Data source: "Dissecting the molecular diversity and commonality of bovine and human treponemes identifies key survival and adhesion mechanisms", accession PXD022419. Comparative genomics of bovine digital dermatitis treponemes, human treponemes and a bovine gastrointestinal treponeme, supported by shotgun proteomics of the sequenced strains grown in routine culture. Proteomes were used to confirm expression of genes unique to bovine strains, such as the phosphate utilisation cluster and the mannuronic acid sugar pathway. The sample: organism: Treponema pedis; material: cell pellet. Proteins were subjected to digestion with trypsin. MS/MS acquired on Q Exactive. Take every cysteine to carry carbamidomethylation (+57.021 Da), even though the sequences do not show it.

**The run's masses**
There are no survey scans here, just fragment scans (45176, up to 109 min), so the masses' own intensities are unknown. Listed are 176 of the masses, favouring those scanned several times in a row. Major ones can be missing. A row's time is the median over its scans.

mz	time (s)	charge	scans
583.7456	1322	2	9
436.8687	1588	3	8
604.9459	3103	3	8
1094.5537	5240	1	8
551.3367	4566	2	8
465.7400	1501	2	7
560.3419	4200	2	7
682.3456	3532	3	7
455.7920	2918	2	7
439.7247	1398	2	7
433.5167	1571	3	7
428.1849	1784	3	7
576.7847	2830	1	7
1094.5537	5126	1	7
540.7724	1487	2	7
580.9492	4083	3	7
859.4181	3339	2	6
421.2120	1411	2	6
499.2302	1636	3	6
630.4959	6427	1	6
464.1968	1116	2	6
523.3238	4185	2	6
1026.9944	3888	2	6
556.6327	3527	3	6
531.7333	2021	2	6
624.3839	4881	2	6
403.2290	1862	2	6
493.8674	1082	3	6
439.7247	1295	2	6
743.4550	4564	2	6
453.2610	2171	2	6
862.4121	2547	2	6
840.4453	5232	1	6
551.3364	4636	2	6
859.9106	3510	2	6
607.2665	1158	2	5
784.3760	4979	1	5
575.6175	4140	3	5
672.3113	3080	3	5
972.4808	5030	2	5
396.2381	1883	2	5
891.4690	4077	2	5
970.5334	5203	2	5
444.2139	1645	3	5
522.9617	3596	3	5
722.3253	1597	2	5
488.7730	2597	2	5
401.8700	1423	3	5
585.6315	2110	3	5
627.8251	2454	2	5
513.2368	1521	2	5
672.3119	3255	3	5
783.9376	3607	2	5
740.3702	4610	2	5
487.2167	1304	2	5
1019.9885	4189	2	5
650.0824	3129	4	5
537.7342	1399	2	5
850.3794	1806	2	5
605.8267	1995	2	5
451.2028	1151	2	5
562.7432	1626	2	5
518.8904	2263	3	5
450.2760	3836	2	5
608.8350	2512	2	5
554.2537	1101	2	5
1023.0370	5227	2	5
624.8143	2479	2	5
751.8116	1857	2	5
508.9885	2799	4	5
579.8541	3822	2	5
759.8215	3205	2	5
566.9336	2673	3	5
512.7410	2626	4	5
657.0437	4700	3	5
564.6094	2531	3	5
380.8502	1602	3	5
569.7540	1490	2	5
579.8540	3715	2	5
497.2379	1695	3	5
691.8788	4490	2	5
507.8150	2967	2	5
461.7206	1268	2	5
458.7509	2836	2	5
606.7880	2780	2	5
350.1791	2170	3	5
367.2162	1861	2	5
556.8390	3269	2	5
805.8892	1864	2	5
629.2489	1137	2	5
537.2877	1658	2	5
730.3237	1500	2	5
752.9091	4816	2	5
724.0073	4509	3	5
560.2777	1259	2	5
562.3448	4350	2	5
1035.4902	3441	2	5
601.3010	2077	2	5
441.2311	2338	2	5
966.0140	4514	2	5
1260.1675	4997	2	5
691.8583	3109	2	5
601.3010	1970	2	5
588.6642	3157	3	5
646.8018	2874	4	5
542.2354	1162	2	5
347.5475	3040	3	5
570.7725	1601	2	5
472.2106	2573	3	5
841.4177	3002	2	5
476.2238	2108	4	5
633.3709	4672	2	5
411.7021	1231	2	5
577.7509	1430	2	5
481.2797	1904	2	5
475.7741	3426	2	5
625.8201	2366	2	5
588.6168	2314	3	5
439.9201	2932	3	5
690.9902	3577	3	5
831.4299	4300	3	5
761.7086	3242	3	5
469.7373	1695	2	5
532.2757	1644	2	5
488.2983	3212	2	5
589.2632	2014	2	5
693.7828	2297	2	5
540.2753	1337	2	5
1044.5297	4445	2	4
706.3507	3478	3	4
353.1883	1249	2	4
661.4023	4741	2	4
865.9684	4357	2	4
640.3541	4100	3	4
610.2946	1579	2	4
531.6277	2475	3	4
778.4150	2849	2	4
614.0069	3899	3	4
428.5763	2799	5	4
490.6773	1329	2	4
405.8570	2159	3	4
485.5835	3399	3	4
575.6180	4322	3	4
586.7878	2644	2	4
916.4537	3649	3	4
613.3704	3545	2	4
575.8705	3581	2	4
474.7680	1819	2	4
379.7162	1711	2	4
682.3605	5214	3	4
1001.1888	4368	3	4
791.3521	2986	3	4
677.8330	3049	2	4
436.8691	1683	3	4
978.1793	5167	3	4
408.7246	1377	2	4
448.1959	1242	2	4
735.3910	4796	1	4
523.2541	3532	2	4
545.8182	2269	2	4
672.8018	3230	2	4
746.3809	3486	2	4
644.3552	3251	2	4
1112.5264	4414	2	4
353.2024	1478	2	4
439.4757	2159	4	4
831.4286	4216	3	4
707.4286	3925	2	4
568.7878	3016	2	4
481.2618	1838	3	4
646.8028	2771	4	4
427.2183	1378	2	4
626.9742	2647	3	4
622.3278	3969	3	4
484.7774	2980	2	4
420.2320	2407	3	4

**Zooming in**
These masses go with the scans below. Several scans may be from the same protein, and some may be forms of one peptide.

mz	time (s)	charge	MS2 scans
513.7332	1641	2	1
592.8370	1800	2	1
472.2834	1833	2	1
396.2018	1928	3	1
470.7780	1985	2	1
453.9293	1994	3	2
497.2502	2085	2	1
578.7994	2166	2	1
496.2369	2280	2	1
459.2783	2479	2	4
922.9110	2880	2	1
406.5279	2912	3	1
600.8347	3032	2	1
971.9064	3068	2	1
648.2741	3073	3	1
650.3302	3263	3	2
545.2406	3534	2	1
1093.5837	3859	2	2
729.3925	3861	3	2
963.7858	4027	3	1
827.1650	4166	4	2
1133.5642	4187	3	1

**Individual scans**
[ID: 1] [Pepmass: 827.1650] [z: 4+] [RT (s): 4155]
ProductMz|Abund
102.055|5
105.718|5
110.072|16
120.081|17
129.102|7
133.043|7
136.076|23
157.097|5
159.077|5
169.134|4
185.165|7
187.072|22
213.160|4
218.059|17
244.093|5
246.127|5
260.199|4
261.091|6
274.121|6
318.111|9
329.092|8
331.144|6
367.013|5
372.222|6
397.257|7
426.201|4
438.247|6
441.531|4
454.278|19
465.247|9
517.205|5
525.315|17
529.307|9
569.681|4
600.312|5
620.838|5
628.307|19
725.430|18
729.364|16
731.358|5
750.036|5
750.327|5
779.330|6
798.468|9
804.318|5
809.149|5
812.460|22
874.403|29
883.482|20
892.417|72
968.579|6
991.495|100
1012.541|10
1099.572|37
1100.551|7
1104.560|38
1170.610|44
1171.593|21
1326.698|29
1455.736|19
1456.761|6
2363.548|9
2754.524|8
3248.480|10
Fragment assignments: 260.199 is y2, 397.257 is y3, 454.278 is y4, 525.315 is y5, 725.430 is y7, 812.460 is y8, 1012.541 is y10, 1099.572 is y11, 1170.610 is y12, 1326.698 is y14, 1455.736 is y15, 213.160 is b2, 465.247 is b4, 628.307 is b5, 729.364 is b6, 892.417 is b7, 991.495 is b8, 1104.560 is b9, 129.102 is y1-18, 874.403 is b7-18, 185.165 is a2, 600.312 is a5, 157.097 is internal VG, 159.077 is internal AS, 187.072 is internal GE, 218.059 is internal GC, 244.093 is internal GEG, 246.127 is internal CL-28, 261.091 is internal ME, 274.121 is internal CL, 318.111 is internal MEG, 331.144 is internal GCL, 517.205 is internal DHYT, 102.055 is imm. E, 110.072 is imm. H, 133.043 is imm. C(cam), 136.076 is imm. Y
Best hit: IVDHYTYVLVGEGCLMEGVASEASSLAGHLK
How sure: almost certain

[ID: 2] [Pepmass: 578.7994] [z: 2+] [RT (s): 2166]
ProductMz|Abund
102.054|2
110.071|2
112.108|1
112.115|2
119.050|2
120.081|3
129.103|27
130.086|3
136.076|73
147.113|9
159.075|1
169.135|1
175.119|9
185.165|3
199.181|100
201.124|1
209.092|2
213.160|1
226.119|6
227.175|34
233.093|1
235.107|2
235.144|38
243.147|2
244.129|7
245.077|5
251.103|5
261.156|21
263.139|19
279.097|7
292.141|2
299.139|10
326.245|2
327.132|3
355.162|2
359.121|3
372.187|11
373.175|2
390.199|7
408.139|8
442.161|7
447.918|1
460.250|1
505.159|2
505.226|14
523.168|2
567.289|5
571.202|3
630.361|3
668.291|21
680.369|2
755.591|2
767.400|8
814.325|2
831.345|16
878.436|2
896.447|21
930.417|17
Fragment assignments: 147.113 is y1, 261.156 is y2, 390.199 is y3, 505.226 is y4, 668.291 is y5, 831.345 is y6, 930.417 is y7, 227.175 is b2, 326.245 is b3, 767.400 is b6, 896.447 is b7, 129.103 is y1-18, 130.086 is y1-17, 243.147 is y2-18, 244.129 is y2-17, 372.187 is y3-18, 373.175 is y3-17, 814.325 is y6-17, 878.436 is b7-18, 199.181 is a2, 185.165 is internal IV-28, 213.160 is internal IV, 235.144 is internal VY-28, 245.077 is internal DE, 251.103 is internal YD-28, 263.139 is internal VY, 279.097 is internal YD, 299.139 is internal YY-28, 327.132 is internal YY, 359.121 is internal DEN, 408.139 is internal YDE, 442.161 is internal YYD, 571.202 is internal YYDE, 102.054 is imm. E, 136.076 is imm. Y
Best hit: LIVYYDENK
How sure: almost certain

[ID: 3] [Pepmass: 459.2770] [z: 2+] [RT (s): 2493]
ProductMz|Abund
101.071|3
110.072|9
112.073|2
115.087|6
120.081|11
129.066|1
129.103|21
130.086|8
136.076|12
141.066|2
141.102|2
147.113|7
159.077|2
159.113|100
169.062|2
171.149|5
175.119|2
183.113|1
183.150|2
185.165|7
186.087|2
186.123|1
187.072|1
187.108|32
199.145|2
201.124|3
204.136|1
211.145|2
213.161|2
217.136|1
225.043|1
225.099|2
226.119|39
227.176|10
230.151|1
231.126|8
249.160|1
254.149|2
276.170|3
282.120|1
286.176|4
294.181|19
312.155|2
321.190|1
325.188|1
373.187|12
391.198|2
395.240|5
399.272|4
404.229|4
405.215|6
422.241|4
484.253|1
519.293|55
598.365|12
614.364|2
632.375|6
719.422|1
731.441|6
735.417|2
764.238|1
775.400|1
Fragment assignments: 147.113 is y1, 294.181 is y2, 422.241 is y3, 519.293 is y4, 632.375 is y5, 731.441 is y6, 187.108 is b2, 286.176 is b3, 129.103 is y1-18, 130.086 is y1-17, 276.170 is y2-18, 404.229 is y3-18, 405.215 is y3-17, 159.113 is a2, 171.149 is internal VV-28, 183.150 is internal LP-28, 185.165 is internal VL-28, 199.145 is internal VV, 211.145 is internal LP, 213.161 is internal VL, 226.119 is internal PQ, 373.187 is internal PQF, 101.071 is imm. Q, 120.081 is imm. F
Best hit: SVVLPQFK
How sure: almost certain

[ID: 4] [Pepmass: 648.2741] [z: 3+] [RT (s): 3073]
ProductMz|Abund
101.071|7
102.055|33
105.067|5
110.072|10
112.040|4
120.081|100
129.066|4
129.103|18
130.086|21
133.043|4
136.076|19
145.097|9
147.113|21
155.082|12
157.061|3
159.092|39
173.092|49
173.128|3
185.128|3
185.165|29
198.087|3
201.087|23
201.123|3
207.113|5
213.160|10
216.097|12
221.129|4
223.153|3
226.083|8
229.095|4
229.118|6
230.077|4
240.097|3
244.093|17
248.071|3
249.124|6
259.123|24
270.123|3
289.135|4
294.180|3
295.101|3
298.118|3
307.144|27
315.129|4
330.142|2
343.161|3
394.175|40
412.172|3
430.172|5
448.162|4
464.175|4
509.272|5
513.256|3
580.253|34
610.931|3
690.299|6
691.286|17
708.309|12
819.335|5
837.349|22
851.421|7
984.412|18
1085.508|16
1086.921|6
Fragment assignments: 147.113 is y1, 307.144 is y2, 394.175 is y3, 580.253 is y4, 708.309 is y5, 837.349 is y6, 984.412 is y7, 201.087 is b2, 315.129 is b3, 129.103 is y1-18, 130.086 is y1-17, 289.135 is y2-18, 690.299 is y5-18, 691.286 is y5-17, 819.335 is y6-18, 173.092 is a2, 198.087 is internal NT-18, 216.097 is internal NT, 221.129 is internal TF-28, 226.083 is internal EN-18, 229.095 is internal NN, 244.093 is internal EN, 248.071 is internal SC, 249.124 is internal TF, 330.142 is internal NNT, 430.172 is internal NEW, 101.071 is imm. Q, 102.055 is imm. E, 120.081 is imm. F, 133.043 is imm. C(cam), 159.092 is imm. W
Best hit: AENEWNNTFEQWSCK
How sure: almost certain

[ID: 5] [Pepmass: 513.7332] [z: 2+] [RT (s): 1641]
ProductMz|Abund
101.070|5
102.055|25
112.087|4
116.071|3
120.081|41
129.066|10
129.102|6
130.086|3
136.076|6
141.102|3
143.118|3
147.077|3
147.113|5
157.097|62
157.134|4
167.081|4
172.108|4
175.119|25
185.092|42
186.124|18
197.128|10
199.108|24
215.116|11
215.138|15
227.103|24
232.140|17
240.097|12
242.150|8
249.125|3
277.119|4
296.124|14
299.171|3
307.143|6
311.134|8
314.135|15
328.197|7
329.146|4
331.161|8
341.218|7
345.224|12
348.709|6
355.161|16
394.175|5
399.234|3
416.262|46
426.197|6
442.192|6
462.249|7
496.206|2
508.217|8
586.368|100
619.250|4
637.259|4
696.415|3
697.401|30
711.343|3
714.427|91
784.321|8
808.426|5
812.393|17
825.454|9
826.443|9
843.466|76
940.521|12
Fragment assignments: 147.113 is y1, 307.143 is y2, 394.175 is y3, 508.217 is y4, 637.259 is y5, 784.321 is y6, 129.102 is y1-18, 130.086 is y1-17, 619.250 is y5-18, 102.055 is a1, 215.138 is a2, 120.081 is imm. F
Best hit: ELFENSCK
How sure: highly likely
Probably mixed in: SPEQAVAIGR [z=2] - 175.119 is y1, 185.092 is b2, 232.140 is y2, 314.135 is b3, 345.224 is y3, 416.262 is y4, 442.192 is b4, 586.368 is y6, 714.427 is y7, 843.466 is y8, 940.521 is y9

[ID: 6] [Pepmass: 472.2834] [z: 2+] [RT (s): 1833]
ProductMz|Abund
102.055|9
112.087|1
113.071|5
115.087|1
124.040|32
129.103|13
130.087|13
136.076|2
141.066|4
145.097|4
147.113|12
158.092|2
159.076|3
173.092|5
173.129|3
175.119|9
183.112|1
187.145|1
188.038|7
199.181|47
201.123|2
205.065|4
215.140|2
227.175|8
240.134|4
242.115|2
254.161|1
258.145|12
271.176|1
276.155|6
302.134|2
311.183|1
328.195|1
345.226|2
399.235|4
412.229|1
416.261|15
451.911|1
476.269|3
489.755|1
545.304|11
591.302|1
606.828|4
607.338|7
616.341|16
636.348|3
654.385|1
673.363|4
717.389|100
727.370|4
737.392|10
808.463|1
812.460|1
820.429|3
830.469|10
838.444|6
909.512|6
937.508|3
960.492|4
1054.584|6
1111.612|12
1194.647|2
Fragment assignments: 175.119 is y1, 345.226 is y3, 416.261 is y4, 545.304 is y5, 616.341 is y6, 717.389 is y7, 830.469 is y8, 227.175 is b2, 158.092 is y1-17, 271.176 is y2-17, 328.195 is y3-17, 399.235 is y4-17, 812.460 is y8-18, 199.181 is a2, 145.097 is internal TA-28, 173.092 is internal TA, 187.145 is internal IT-28, 215.140 is internal IT, 302.134 is internal TAE, 102.055 is imm. E, 112.087 is imm. R-17
Best hit: IITAEAGIR
How sure: almost certain
Probably mixed in: GM(+15.99)TGPRPLDTVEK [z=3] - 147.113 is y1, 205.065 is b2, 276.155 is y2, 476.269 is y4, 591.302 is y5, 1054.584 is y9, 1111.612 is y10

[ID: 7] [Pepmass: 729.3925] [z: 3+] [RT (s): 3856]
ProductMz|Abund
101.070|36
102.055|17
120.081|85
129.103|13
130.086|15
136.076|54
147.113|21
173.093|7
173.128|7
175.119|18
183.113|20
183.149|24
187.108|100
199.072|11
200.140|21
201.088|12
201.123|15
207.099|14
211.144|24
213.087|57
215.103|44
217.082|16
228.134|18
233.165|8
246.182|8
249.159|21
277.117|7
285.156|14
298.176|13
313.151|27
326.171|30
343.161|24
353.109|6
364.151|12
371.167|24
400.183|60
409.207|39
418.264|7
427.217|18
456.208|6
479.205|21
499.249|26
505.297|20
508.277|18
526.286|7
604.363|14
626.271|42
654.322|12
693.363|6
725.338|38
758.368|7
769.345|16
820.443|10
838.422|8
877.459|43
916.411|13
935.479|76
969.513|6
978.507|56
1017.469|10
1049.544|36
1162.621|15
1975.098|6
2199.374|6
Fragment assignments: 147.113 is y1, 246.182 is y2, 418.264 is y4, 505.297 is y5, 604.363 is y6, 820.443 is y8, 877.459 is y9, 978.507 is y10, 1049.544 is y11, 1162.621 is y12, 215.103 is b2, 343.161 is b3, 400.183 is b4, 499.249 is b5, 129.103 is y1-18, 130.086 is y1-17, 201.123 is y4-17^2, 187.108 is a2, 285.156 is internal VQG, 326.171 is internal PDI, 427.217 is internal PDIT, 526.286 is internal PDITV, 101.070 is imm. Q, 102.055 is imm. E
Best hit: DVQGVPDITVLATGSEVSTAVK
How sure: almost certain

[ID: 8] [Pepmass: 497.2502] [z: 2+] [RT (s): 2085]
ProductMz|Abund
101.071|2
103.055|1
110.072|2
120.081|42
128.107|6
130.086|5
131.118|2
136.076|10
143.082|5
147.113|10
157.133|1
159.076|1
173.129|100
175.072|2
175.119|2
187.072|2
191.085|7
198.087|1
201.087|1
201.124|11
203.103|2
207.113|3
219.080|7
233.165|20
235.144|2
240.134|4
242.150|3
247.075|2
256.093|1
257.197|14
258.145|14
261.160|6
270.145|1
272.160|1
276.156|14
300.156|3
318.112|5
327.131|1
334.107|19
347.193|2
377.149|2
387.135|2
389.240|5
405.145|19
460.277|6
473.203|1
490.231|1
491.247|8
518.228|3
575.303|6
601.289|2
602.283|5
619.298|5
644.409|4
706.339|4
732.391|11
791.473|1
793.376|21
Fragment assignments: 147.113 is y1, 276.156 is y2, 389.240 is y3, 460.277 is y4, 575.303 is y5, 706.339 is y6, 793.376 is y7, 201.124 is b2, 130.086 is y1-17, 258.145 is y2-18, 270.145 is b3-18, 173.129 is a2, 159.076 is internal DA-28, 187.072 is internal DA, 191.085 is internal SM-28, 219.080 is internal SM, 247.075 is internal MD, 300.156 is internal DAI, 318.112 is internal MDA, 334.107 is internal SMD, 405.145 is internal SMDA
Best hit: SLSMDAIEK
How sure: almost certain

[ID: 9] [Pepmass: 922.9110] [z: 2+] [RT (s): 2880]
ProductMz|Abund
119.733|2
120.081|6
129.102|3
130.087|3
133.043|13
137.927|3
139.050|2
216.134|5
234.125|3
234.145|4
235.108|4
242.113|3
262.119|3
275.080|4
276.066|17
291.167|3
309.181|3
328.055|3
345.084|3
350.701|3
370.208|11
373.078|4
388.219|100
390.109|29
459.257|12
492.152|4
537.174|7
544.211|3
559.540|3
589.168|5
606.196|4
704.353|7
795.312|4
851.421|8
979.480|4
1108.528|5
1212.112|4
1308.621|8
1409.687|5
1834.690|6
Fragment assignments: 234.145 is y2, 291.167 is y3, 388.219 is y4, 459.257 is y5, 704.353 is y8, 851.421 is y9, 979.480 is y10, 1108.528 is y11, 1308.621 is y13, 276.066 is b2, 390.109 is b3, 537.174 is b4, 129.102 is y1-18, 130.087 is y1-17, 216.134 is y2-18, 370.208 is y4-18, 373.078 is b3-17, 606.196 is b5-18, 133.043 is a1, 234.125 is internal NF-28, 235.108 is internal FS, 242.113 is internal PGS, 262.119 is internal NF, 120.081 is imm. F
Best hit: CDNFSIEQFGTSAPGSK
How sure: almost certain

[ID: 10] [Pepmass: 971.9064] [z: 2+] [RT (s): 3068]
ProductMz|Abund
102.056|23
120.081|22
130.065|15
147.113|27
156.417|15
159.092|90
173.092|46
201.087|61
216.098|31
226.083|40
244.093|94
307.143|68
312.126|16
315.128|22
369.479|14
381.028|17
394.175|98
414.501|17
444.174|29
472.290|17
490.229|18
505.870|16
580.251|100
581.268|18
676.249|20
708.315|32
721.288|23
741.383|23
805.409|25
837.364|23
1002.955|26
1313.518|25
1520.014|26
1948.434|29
Same neutral mass as scan 4, at another charge and at about the same time. Recurring here: that scan's b2, b3, y1, y2, y3, y4, y5 and y6.
Fragment assignments: 147.113 is y1, 307.143 is y2, 394.175 is y3, 580.251 is y4, 708.315 is y5, 837.364 is y6, 201.087 is b2, 315.128 is b3, 444.174 is b4, 173.092 is a2, 216.098 is internal NT, 226.083 is internal EN-18, 244.093 is internal EN, 102.056 is imm. E, 120.081 is imm. F, 159.092 is imm. W
Best hit: AENEWNNTFEQWSCK
How sure: almost certain

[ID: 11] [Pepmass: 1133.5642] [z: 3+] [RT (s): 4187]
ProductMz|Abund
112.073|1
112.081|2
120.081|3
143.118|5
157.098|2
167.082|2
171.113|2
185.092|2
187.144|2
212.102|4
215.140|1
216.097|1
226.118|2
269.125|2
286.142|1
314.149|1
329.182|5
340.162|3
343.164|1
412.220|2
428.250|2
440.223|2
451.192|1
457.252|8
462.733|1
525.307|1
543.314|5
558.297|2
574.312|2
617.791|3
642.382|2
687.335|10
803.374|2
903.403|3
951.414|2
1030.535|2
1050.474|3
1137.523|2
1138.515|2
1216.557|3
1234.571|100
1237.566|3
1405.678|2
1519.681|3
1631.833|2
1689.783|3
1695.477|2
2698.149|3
Fragment assignments: 457.252 is y4, 558.297 is y5, 687.335 is y6, 903.403 is y8, 1050.474 is y9, 1137.523 is y10, 1234.571 is y11, 617.791 is y11^2, 1519.681 is y14, 1689.783 is y16, 215.140 is b2, 543.314 is b5, 642.382 is b6, 440.223 is y4-17, 1216.557 is y11-18, 412.220 is b4-18, 525.307 is b5-18, 187.144 is a2, 143.118 is internal AV-28, 157.098 is internal VG, 167.082 is internal PS-18, 171.113 is internal AV, 185.092 is internal PS, 212.102 is internal PN, 216.097 is internal TN, 226.118 is internal PQ, 269.125 is internal GPN, 286.142 is internal GLD, 329.182 is internal LTN, 340.162 is internal GPNA, 343.164 is internal GLDG, 428.250 is internal TNLV, 120.081 is imm. F
Best hit: TLTNLVGGSADLEGPNAVGLDGIPSFTDETPQGR
How sure: highly likely

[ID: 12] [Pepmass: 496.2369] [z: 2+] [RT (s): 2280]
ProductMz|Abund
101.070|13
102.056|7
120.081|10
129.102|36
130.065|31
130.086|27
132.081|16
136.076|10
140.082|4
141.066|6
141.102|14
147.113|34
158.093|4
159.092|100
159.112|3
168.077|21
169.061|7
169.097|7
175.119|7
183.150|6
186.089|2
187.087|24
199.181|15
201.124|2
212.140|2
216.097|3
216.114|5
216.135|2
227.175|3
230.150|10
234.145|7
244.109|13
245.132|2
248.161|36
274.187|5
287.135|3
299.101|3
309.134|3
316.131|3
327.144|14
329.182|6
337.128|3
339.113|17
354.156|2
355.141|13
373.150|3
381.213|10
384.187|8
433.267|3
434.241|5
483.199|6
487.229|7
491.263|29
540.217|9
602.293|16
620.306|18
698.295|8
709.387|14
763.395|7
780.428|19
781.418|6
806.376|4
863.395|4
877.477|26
Fragment assignments: 147.113 is y1, 248.161 is y2, 434.241 is y3, 491.263 is y4, 620.306 is y5, 186.089 is b2, 129.102 is y1-18, 130.086 is y1-17, 230.150 is y2-18, 602.293 is y5-18, 168.077 is b2-18, 169.061 is b2-17, 354.156 is b3-18, 355.141 is b3-17, 483.199 is b4-18, 540.217 is b5-18, 101.070 is a1, 158.093 is a2, 487.229 is p-18^2, 216.114 is internal GW-28, 244.109 is internal GW, 316.131 is internal WE, 373.150 is internal GWE, 102.056 is imm. E, 159.092 is imm. W
Best hit: QGWEGWTK
How sure: almost certain

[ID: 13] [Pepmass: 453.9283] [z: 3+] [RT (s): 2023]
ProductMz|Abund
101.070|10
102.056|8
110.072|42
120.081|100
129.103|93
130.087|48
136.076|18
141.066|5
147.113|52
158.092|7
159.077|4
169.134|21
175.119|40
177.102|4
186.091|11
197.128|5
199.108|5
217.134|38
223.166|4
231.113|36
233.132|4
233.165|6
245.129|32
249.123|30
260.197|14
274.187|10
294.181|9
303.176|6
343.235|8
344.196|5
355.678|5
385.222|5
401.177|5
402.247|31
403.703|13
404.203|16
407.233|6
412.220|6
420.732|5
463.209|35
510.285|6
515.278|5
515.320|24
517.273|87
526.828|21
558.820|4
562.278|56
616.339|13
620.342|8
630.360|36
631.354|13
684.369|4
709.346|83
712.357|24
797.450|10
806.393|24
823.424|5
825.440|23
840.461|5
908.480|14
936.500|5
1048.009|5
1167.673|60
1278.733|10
Fragment assignments: 147.113 is y1, 260.197 is y2, 407.233 is y3, 616.339 is y10^2, 840.461 is b7, 420.732 is b7^2, 129.103 is y1-18, 130.087 is y1-17, 343.235 is y3-64, 1167.673 is y10-64, 355.678 is b6-17^2, 823.424 is b7-17, 412.220 is b7-17^2, 102.056 is imm. E
Best hit: KDERPTLIM(+15.99)LK
How sure: highly likely
Probably mixed in: VPFVCGAR [z=2] - 175.119 is y1, 197.128 is b2, 303.176 is y3, 344.196 is b3, 463.209 is y4, 562.278 is y5, 709.346 is y6, 806.393 is y7

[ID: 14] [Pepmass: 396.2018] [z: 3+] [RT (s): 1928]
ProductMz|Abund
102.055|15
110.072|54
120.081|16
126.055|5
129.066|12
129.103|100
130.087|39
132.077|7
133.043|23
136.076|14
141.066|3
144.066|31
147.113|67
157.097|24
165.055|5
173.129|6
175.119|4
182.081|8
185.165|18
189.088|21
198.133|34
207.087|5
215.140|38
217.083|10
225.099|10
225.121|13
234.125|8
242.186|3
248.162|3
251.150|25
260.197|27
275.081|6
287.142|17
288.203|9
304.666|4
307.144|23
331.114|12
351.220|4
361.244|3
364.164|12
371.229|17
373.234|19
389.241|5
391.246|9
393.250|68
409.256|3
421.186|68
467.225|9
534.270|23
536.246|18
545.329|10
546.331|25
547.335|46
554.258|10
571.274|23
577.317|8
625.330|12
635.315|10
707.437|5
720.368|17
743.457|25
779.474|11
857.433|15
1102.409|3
Fragment assignments: 147.113 is y1, 307.144 is y2, 364.164 is y3, 421.186 is y4, 534.270 is y5, 720.368 is y7, 857.433 is y8, 217.083 is b2, 467.225 is b4, 554.258 is b5, 129.103 is y1-18, 130.087 is y1-17, 536.246 is b5-18, 635.315 is b6-18, 189.088 is a2, 275.081 is internal GGC, 110.072 is imm. H, 133.043 is imm. C(cam)
Best hit: DTIHSVLGGCK
How sure: almost certain

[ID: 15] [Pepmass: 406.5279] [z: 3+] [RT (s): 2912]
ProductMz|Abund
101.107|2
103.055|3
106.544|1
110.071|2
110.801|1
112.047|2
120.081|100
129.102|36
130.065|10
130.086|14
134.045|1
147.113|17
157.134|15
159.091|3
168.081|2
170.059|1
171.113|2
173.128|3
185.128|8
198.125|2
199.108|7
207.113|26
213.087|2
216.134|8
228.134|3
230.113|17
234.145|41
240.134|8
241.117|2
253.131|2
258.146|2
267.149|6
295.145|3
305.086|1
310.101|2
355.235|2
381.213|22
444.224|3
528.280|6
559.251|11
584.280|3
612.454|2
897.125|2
Fragment assignments: 147.113 is y1, 234.145 is y2, 381.213 is y3, 528.280 is y4, 258.146 is b2, 444.224 is b3, 559.251 is b4, 129.102 is y1-18, 130.086 is y1-17, 216.134 is y2-18, 240.134 is b2-18, 241.117 is b2-17, 101.107 is a1, 267.149 is internal FF-28, 295.145 is internal FF, 120.081 is imm. F, 159.091 is imm. W
Best hit: KEWDMFFSK
How sure: almost certain

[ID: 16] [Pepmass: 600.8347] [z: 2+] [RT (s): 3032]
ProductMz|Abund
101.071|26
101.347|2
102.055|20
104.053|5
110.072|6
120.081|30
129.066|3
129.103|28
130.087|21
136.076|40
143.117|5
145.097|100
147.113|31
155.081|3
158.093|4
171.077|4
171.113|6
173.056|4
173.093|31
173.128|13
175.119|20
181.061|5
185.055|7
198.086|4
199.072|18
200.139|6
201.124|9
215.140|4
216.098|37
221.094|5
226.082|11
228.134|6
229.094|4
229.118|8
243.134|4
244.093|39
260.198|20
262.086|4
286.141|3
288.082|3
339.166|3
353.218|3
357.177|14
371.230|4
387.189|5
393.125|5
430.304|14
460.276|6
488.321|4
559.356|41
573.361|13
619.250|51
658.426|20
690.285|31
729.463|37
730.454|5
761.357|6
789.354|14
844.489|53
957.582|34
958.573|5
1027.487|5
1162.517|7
Fragment assignments: 175.119 is y1, 488.321 is y4, 559.356 is y5, 658.426 is y6, 729.463 is y7, 844.489 is y8, 957.582 is y9, 244.093 is b2, 357.177 is b3, 158.093 is y1-17, 226.082 is b2-18, 339.166 is b3-18, 216.098 is a2, 286.141 is internal DAV, 371.230 is internal VALS, 102.055 is imm. E
Best hit: NELDAVALSIR
How sure: almost certain

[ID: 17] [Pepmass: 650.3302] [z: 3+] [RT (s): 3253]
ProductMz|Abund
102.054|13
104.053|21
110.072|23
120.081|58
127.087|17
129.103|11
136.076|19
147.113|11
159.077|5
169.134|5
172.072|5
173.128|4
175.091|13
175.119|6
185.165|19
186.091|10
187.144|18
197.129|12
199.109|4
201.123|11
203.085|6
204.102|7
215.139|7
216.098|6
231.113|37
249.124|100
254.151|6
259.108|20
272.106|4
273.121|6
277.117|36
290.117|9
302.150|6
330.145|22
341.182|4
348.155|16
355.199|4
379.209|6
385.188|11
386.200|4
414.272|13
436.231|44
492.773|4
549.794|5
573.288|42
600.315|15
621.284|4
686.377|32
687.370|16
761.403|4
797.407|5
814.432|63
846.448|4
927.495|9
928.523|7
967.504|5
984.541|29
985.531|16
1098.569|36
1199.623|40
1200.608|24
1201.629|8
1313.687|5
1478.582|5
Fragment assignments: 175.119 is y1, 379.209 is y3, 436.231 is y4, 573.288 is y5, 686.377 is y6, 814.432 is y7, 984.541 is y9, 492.773 is y9^2, 1098.569 is y10, 549.794 is y10^2, 1199.623 is y11, 600.315 is y11^2, 277.117 is b2, 348.155 is b3, 797.407 is y7-17, 967.504 is y9-17, 259.108 is b2-18, 330.145 is b3-18, 102.054 is a1, 249.124 is a2, 159.077 is internal GT, 172.072 is internal NG, 175.091 is internal AM-28, 187.144 is internal TI-28, 197.129 is internal TI-18, 203.085 is internal AM, 215.139 is internal TI, 216.098 is internal TN, 272.106 is internal MGT-18, 273.121 is internal TNG, 290.117 is internal MGT, 386.200 is internal ITNG, 104.053 is imm. M, 110.072 is imm. H, 120.081 is imm. F
Best hit: EFAMGTITNGIQLHGGFR
How sure: almost certain

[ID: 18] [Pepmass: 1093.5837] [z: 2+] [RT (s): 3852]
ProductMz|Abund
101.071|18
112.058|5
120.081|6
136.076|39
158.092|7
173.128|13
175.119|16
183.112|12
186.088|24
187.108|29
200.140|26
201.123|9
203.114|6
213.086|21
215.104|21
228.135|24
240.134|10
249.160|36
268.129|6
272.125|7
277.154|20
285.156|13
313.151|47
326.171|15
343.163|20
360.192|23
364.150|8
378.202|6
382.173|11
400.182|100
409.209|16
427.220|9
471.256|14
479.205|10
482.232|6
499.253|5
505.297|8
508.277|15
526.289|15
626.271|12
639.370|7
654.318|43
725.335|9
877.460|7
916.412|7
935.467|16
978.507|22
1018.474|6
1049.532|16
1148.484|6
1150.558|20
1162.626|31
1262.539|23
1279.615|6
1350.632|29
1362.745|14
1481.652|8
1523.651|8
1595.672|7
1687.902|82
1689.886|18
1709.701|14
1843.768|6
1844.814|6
The same neutral mass as scan 7, at another charge and at about the same time. The peaks in common include that scan's b3, b4, b5, y5, y9, y10, y11 and y12.
Fragment assignments: 505.297 is y5, 877.460 is y9, 978.507 is y10, 1049.532 is y11, 1162.626 is y12, 1362.745 is y14, 1687.902 is y17, 215.104 is b2, 343.163 is b3, 400.182 is b4, 499.253 is b5, 382.173 is b4-18, 482.232 is b5-17, 187.108 is a2, 471.256 is a5, 285.156 is internal VQG, 326.171 is internal PDI, 427.220 is internal PDIT, 526.289 is internal PDITV, 639.370 is internal PDITVL, 101.071 is imm. Q
Best hit: DVQGVPDITVLATGSEVSTAVK
How sure: highly likely
Probably mixed in: YLTVDANFNMTFDTAGSYR [z=2] - 175.119 is y1, 277.154 is b2, 378.202 is b3, 654.318 is y6, 916.412 is y8, 1262.539 is y11, 1523.651 is y13

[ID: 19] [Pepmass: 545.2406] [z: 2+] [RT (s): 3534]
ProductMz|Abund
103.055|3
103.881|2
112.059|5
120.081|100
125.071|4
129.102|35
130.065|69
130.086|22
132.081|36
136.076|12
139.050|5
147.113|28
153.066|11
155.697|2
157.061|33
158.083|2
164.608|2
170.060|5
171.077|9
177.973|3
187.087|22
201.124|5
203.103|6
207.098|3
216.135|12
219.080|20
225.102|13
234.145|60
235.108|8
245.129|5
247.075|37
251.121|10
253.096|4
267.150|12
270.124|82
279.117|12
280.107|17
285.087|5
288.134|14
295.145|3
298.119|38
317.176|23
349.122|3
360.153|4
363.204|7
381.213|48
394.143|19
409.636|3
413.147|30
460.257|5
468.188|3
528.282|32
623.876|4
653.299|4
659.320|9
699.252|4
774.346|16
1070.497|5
Compared with scan 15, this peptide measures about 128.10 Da lighter. The peaks in common include scan 15's y1, y2, y3 and y4.
Fragment assignments: 147.113 is y1, 234.145 is y2, 381.213 is y3, 528.282 is y4, 659.320 is y5, 774.346 is y6, 129.102 is y1-18, 130.086 is y1-17, 216.135 is y2-18, 363.204 is y3-18, 298.119 is b2-18, 413.147 is b3-18, 288.134 is a2, 219.080 is internal DM-28, 235.108 is internal FS, 247.075 is internal DM, 251.121 is internal MF-28, 267.150 is internal FF-28, 279.117 is internal MF, 295.145 is internal FF, 394.143 is internal DMF, 120.081 is imm. F
Best hit: EWDMFFSK
How sure: almost certain

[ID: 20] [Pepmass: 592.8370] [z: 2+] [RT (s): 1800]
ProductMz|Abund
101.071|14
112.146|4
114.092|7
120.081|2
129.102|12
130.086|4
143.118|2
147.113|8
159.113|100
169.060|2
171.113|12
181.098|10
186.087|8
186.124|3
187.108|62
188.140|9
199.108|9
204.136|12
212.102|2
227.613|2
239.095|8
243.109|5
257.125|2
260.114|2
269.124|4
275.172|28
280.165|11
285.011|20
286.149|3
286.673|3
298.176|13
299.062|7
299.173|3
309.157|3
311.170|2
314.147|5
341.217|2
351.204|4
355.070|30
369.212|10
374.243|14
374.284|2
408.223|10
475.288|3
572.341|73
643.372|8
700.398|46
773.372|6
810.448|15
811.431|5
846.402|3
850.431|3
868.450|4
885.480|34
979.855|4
Fragment assignments: 147.113 is y1, 204.136 is y2, 275.172 is y3, 374.243 is y4, 475.288 is y5, 572.341 is y6, 286.673 is y6^2, 643.372 is y7, 700.398 is y8, 885.480 is y10, 187.108 is b2, 811.431 is b9, 129.102 is y1-18, 130.086 is y1-17, 186.124 is y2-18, 810.448 is y9-18, 868.450 is y10-17, 159.113 is a2, 143.118 is internal IG-28, 171.113 is internal IG, 181.098 is internal PT-18, 186.087 is internal GQ, 199.108 is internal PT, 243.109 is internal GQG, 257.125 is internal QGA, 280.165 is internal PTV-18, 298.176 is internal PTV, 299.173 is internal IGQ, 314.147 is internal GQGA, 369.212 is internal APTV, 101.071 is imm. Q
Best hit: SVIGQGAPTVAGK
How sure: almost certain

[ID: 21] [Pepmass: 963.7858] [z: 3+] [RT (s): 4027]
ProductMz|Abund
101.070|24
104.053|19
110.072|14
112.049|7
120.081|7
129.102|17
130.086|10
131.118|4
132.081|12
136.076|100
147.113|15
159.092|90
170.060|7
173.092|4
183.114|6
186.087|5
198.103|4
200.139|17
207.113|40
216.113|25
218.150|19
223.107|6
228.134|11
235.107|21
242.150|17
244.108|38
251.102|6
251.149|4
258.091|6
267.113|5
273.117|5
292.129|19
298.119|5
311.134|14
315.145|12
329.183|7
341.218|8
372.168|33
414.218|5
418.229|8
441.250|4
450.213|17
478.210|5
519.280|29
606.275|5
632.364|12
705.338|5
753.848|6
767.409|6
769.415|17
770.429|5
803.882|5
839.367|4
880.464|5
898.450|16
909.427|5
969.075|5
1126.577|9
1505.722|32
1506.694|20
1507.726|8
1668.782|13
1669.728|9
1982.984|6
Fragment assignments: 147.113 is y1, 218.150 is y2, 418.229 is y4, 519.280 is y5, 632.364 is y6, 769.415 is y7, 1126.577 is y10, 1505.722 is y13, 1668.782 is y14, 235.107 is b2, 292.129 is b3, 478.210 is b4, 606.275 is b5, 705.338 is b6, 129.102 is y1-18, 130.086 is y1-17, 200.139 is y2-18, 329.183 is y3-18, 880.464 is y8-18, 207.113 is a2, 450.213 is a4, 173.092 is internal TA, 186.087 is internal QG, 216.113 is internal GW-28, 223.107 is internal YS-28, 228.134 is internal QV, 242.150 is internal LQ, 244.108 is internal GW, 251.102 is internal YS, 251.149 is internal HL, 315.145 is internal WQ, 341.218 is internal QVL, 372.168 is internal GWQ, 414.218 is internal WQV, 101.070 is imm. Q, 104.053 is imm. M, 110.072 is imm. H, 136.076 is imm. Y, 159.092 is imm. W
Best hit: AYGWQVLQGSMYSYEDIEHLTAEAK
How sure: almost certain

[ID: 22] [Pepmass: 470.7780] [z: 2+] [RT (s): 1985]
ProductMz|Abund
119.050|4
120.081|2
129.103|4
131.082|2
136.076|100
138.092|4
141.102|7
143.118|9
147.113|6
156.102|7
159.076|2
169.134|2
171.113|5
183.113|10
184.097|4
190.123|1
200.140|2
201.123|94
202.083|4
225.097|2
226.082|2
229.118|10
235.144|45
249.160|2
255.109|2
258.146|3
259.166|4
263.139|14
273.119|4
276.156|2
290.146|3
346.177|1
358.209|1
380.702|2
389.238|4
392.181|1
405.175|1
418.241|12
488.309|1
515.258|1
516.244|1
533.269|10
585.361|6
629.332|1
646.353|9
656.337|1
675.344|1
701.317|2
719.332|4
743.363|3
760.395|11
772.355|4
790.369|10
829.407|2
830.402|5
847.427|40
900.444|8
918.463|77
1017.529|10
Fragment assignments: 147.113 is y1, 276.156 is y2, 389.238 is y3, 488.309 is y4, 585.361 is y5, 129.103 is y1-18, 258.146 is y2-18, 225.097 is b2-18, 226.082 is b2-17
Best hit: QNLPVLEK
How sure: highly likely

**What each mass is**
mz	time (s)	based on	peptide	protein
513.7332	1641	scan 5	ELFENSCK	tkt
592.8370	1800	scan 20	SVIGQGAPTVAGK	tkt
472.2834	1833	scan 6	IITAEAGIR	tkt
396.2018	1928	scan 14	DTIHSVLGGCK	tkt
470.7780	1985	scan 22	QNLPVLEK	tkt
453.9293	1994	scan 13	KDERPTLIM(+15.99)LK	tkt
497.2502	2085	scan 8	SLSMDAIEK	tkt
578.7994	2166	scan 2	LIVYYDENK	tkt
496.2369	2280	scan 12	QGWEGWTK	tkt
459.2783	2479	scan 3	SVVLPQFK	tkt
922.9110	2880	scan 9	CDNFSIEQFGTSAPGSK	tkt
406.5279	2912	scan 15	KEWDMFFSK	tkt
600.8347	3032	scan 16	NELDAVALSIR	tkt
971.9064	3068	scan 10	AENEWNNTFEQWSCK	tkt
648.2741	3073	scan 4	AENEWNNTFEQWSCK	tkt
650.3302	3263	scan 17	EFAMGTITNGIQLHGGFR	tkt
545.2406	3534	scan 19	EWDMFFSK	tkt
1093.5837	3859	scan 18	DVQGVPDITVLATGSEVSTAVK	tkt
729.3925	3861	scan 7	DVQGVPDITVLATGSEVSTAVK	tkt
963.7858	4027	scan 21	AYGWQVLQGSMYSYEDIEHLTAEAK	tkt
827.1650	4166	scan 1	IVDHYTYVLVGEGCLMEGVASEASSLAGHLK	tkt
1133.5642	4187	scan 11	TLTNLVGGSADLEGPNAVGLDGIPSFTDETPQGR	tkt

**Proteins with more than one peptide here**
- Scans 1, 2, 3, 4, 5, 6, 7, 8, 9, 10, 11, 12, 13, 14, 15, 16, 17, 18, 19, 20, 21 and 22: 20 peptides of Transketolase (tkt, S6A4J8, Treponema pedis). These scans cover residues 36-55, 178-208, 212-220, 241-289, 337-351, 357-365, 375-382, 403-436, 444-461, 554-561, 579-600, 619-637, 642-658 and 661-677 of its 695 residues.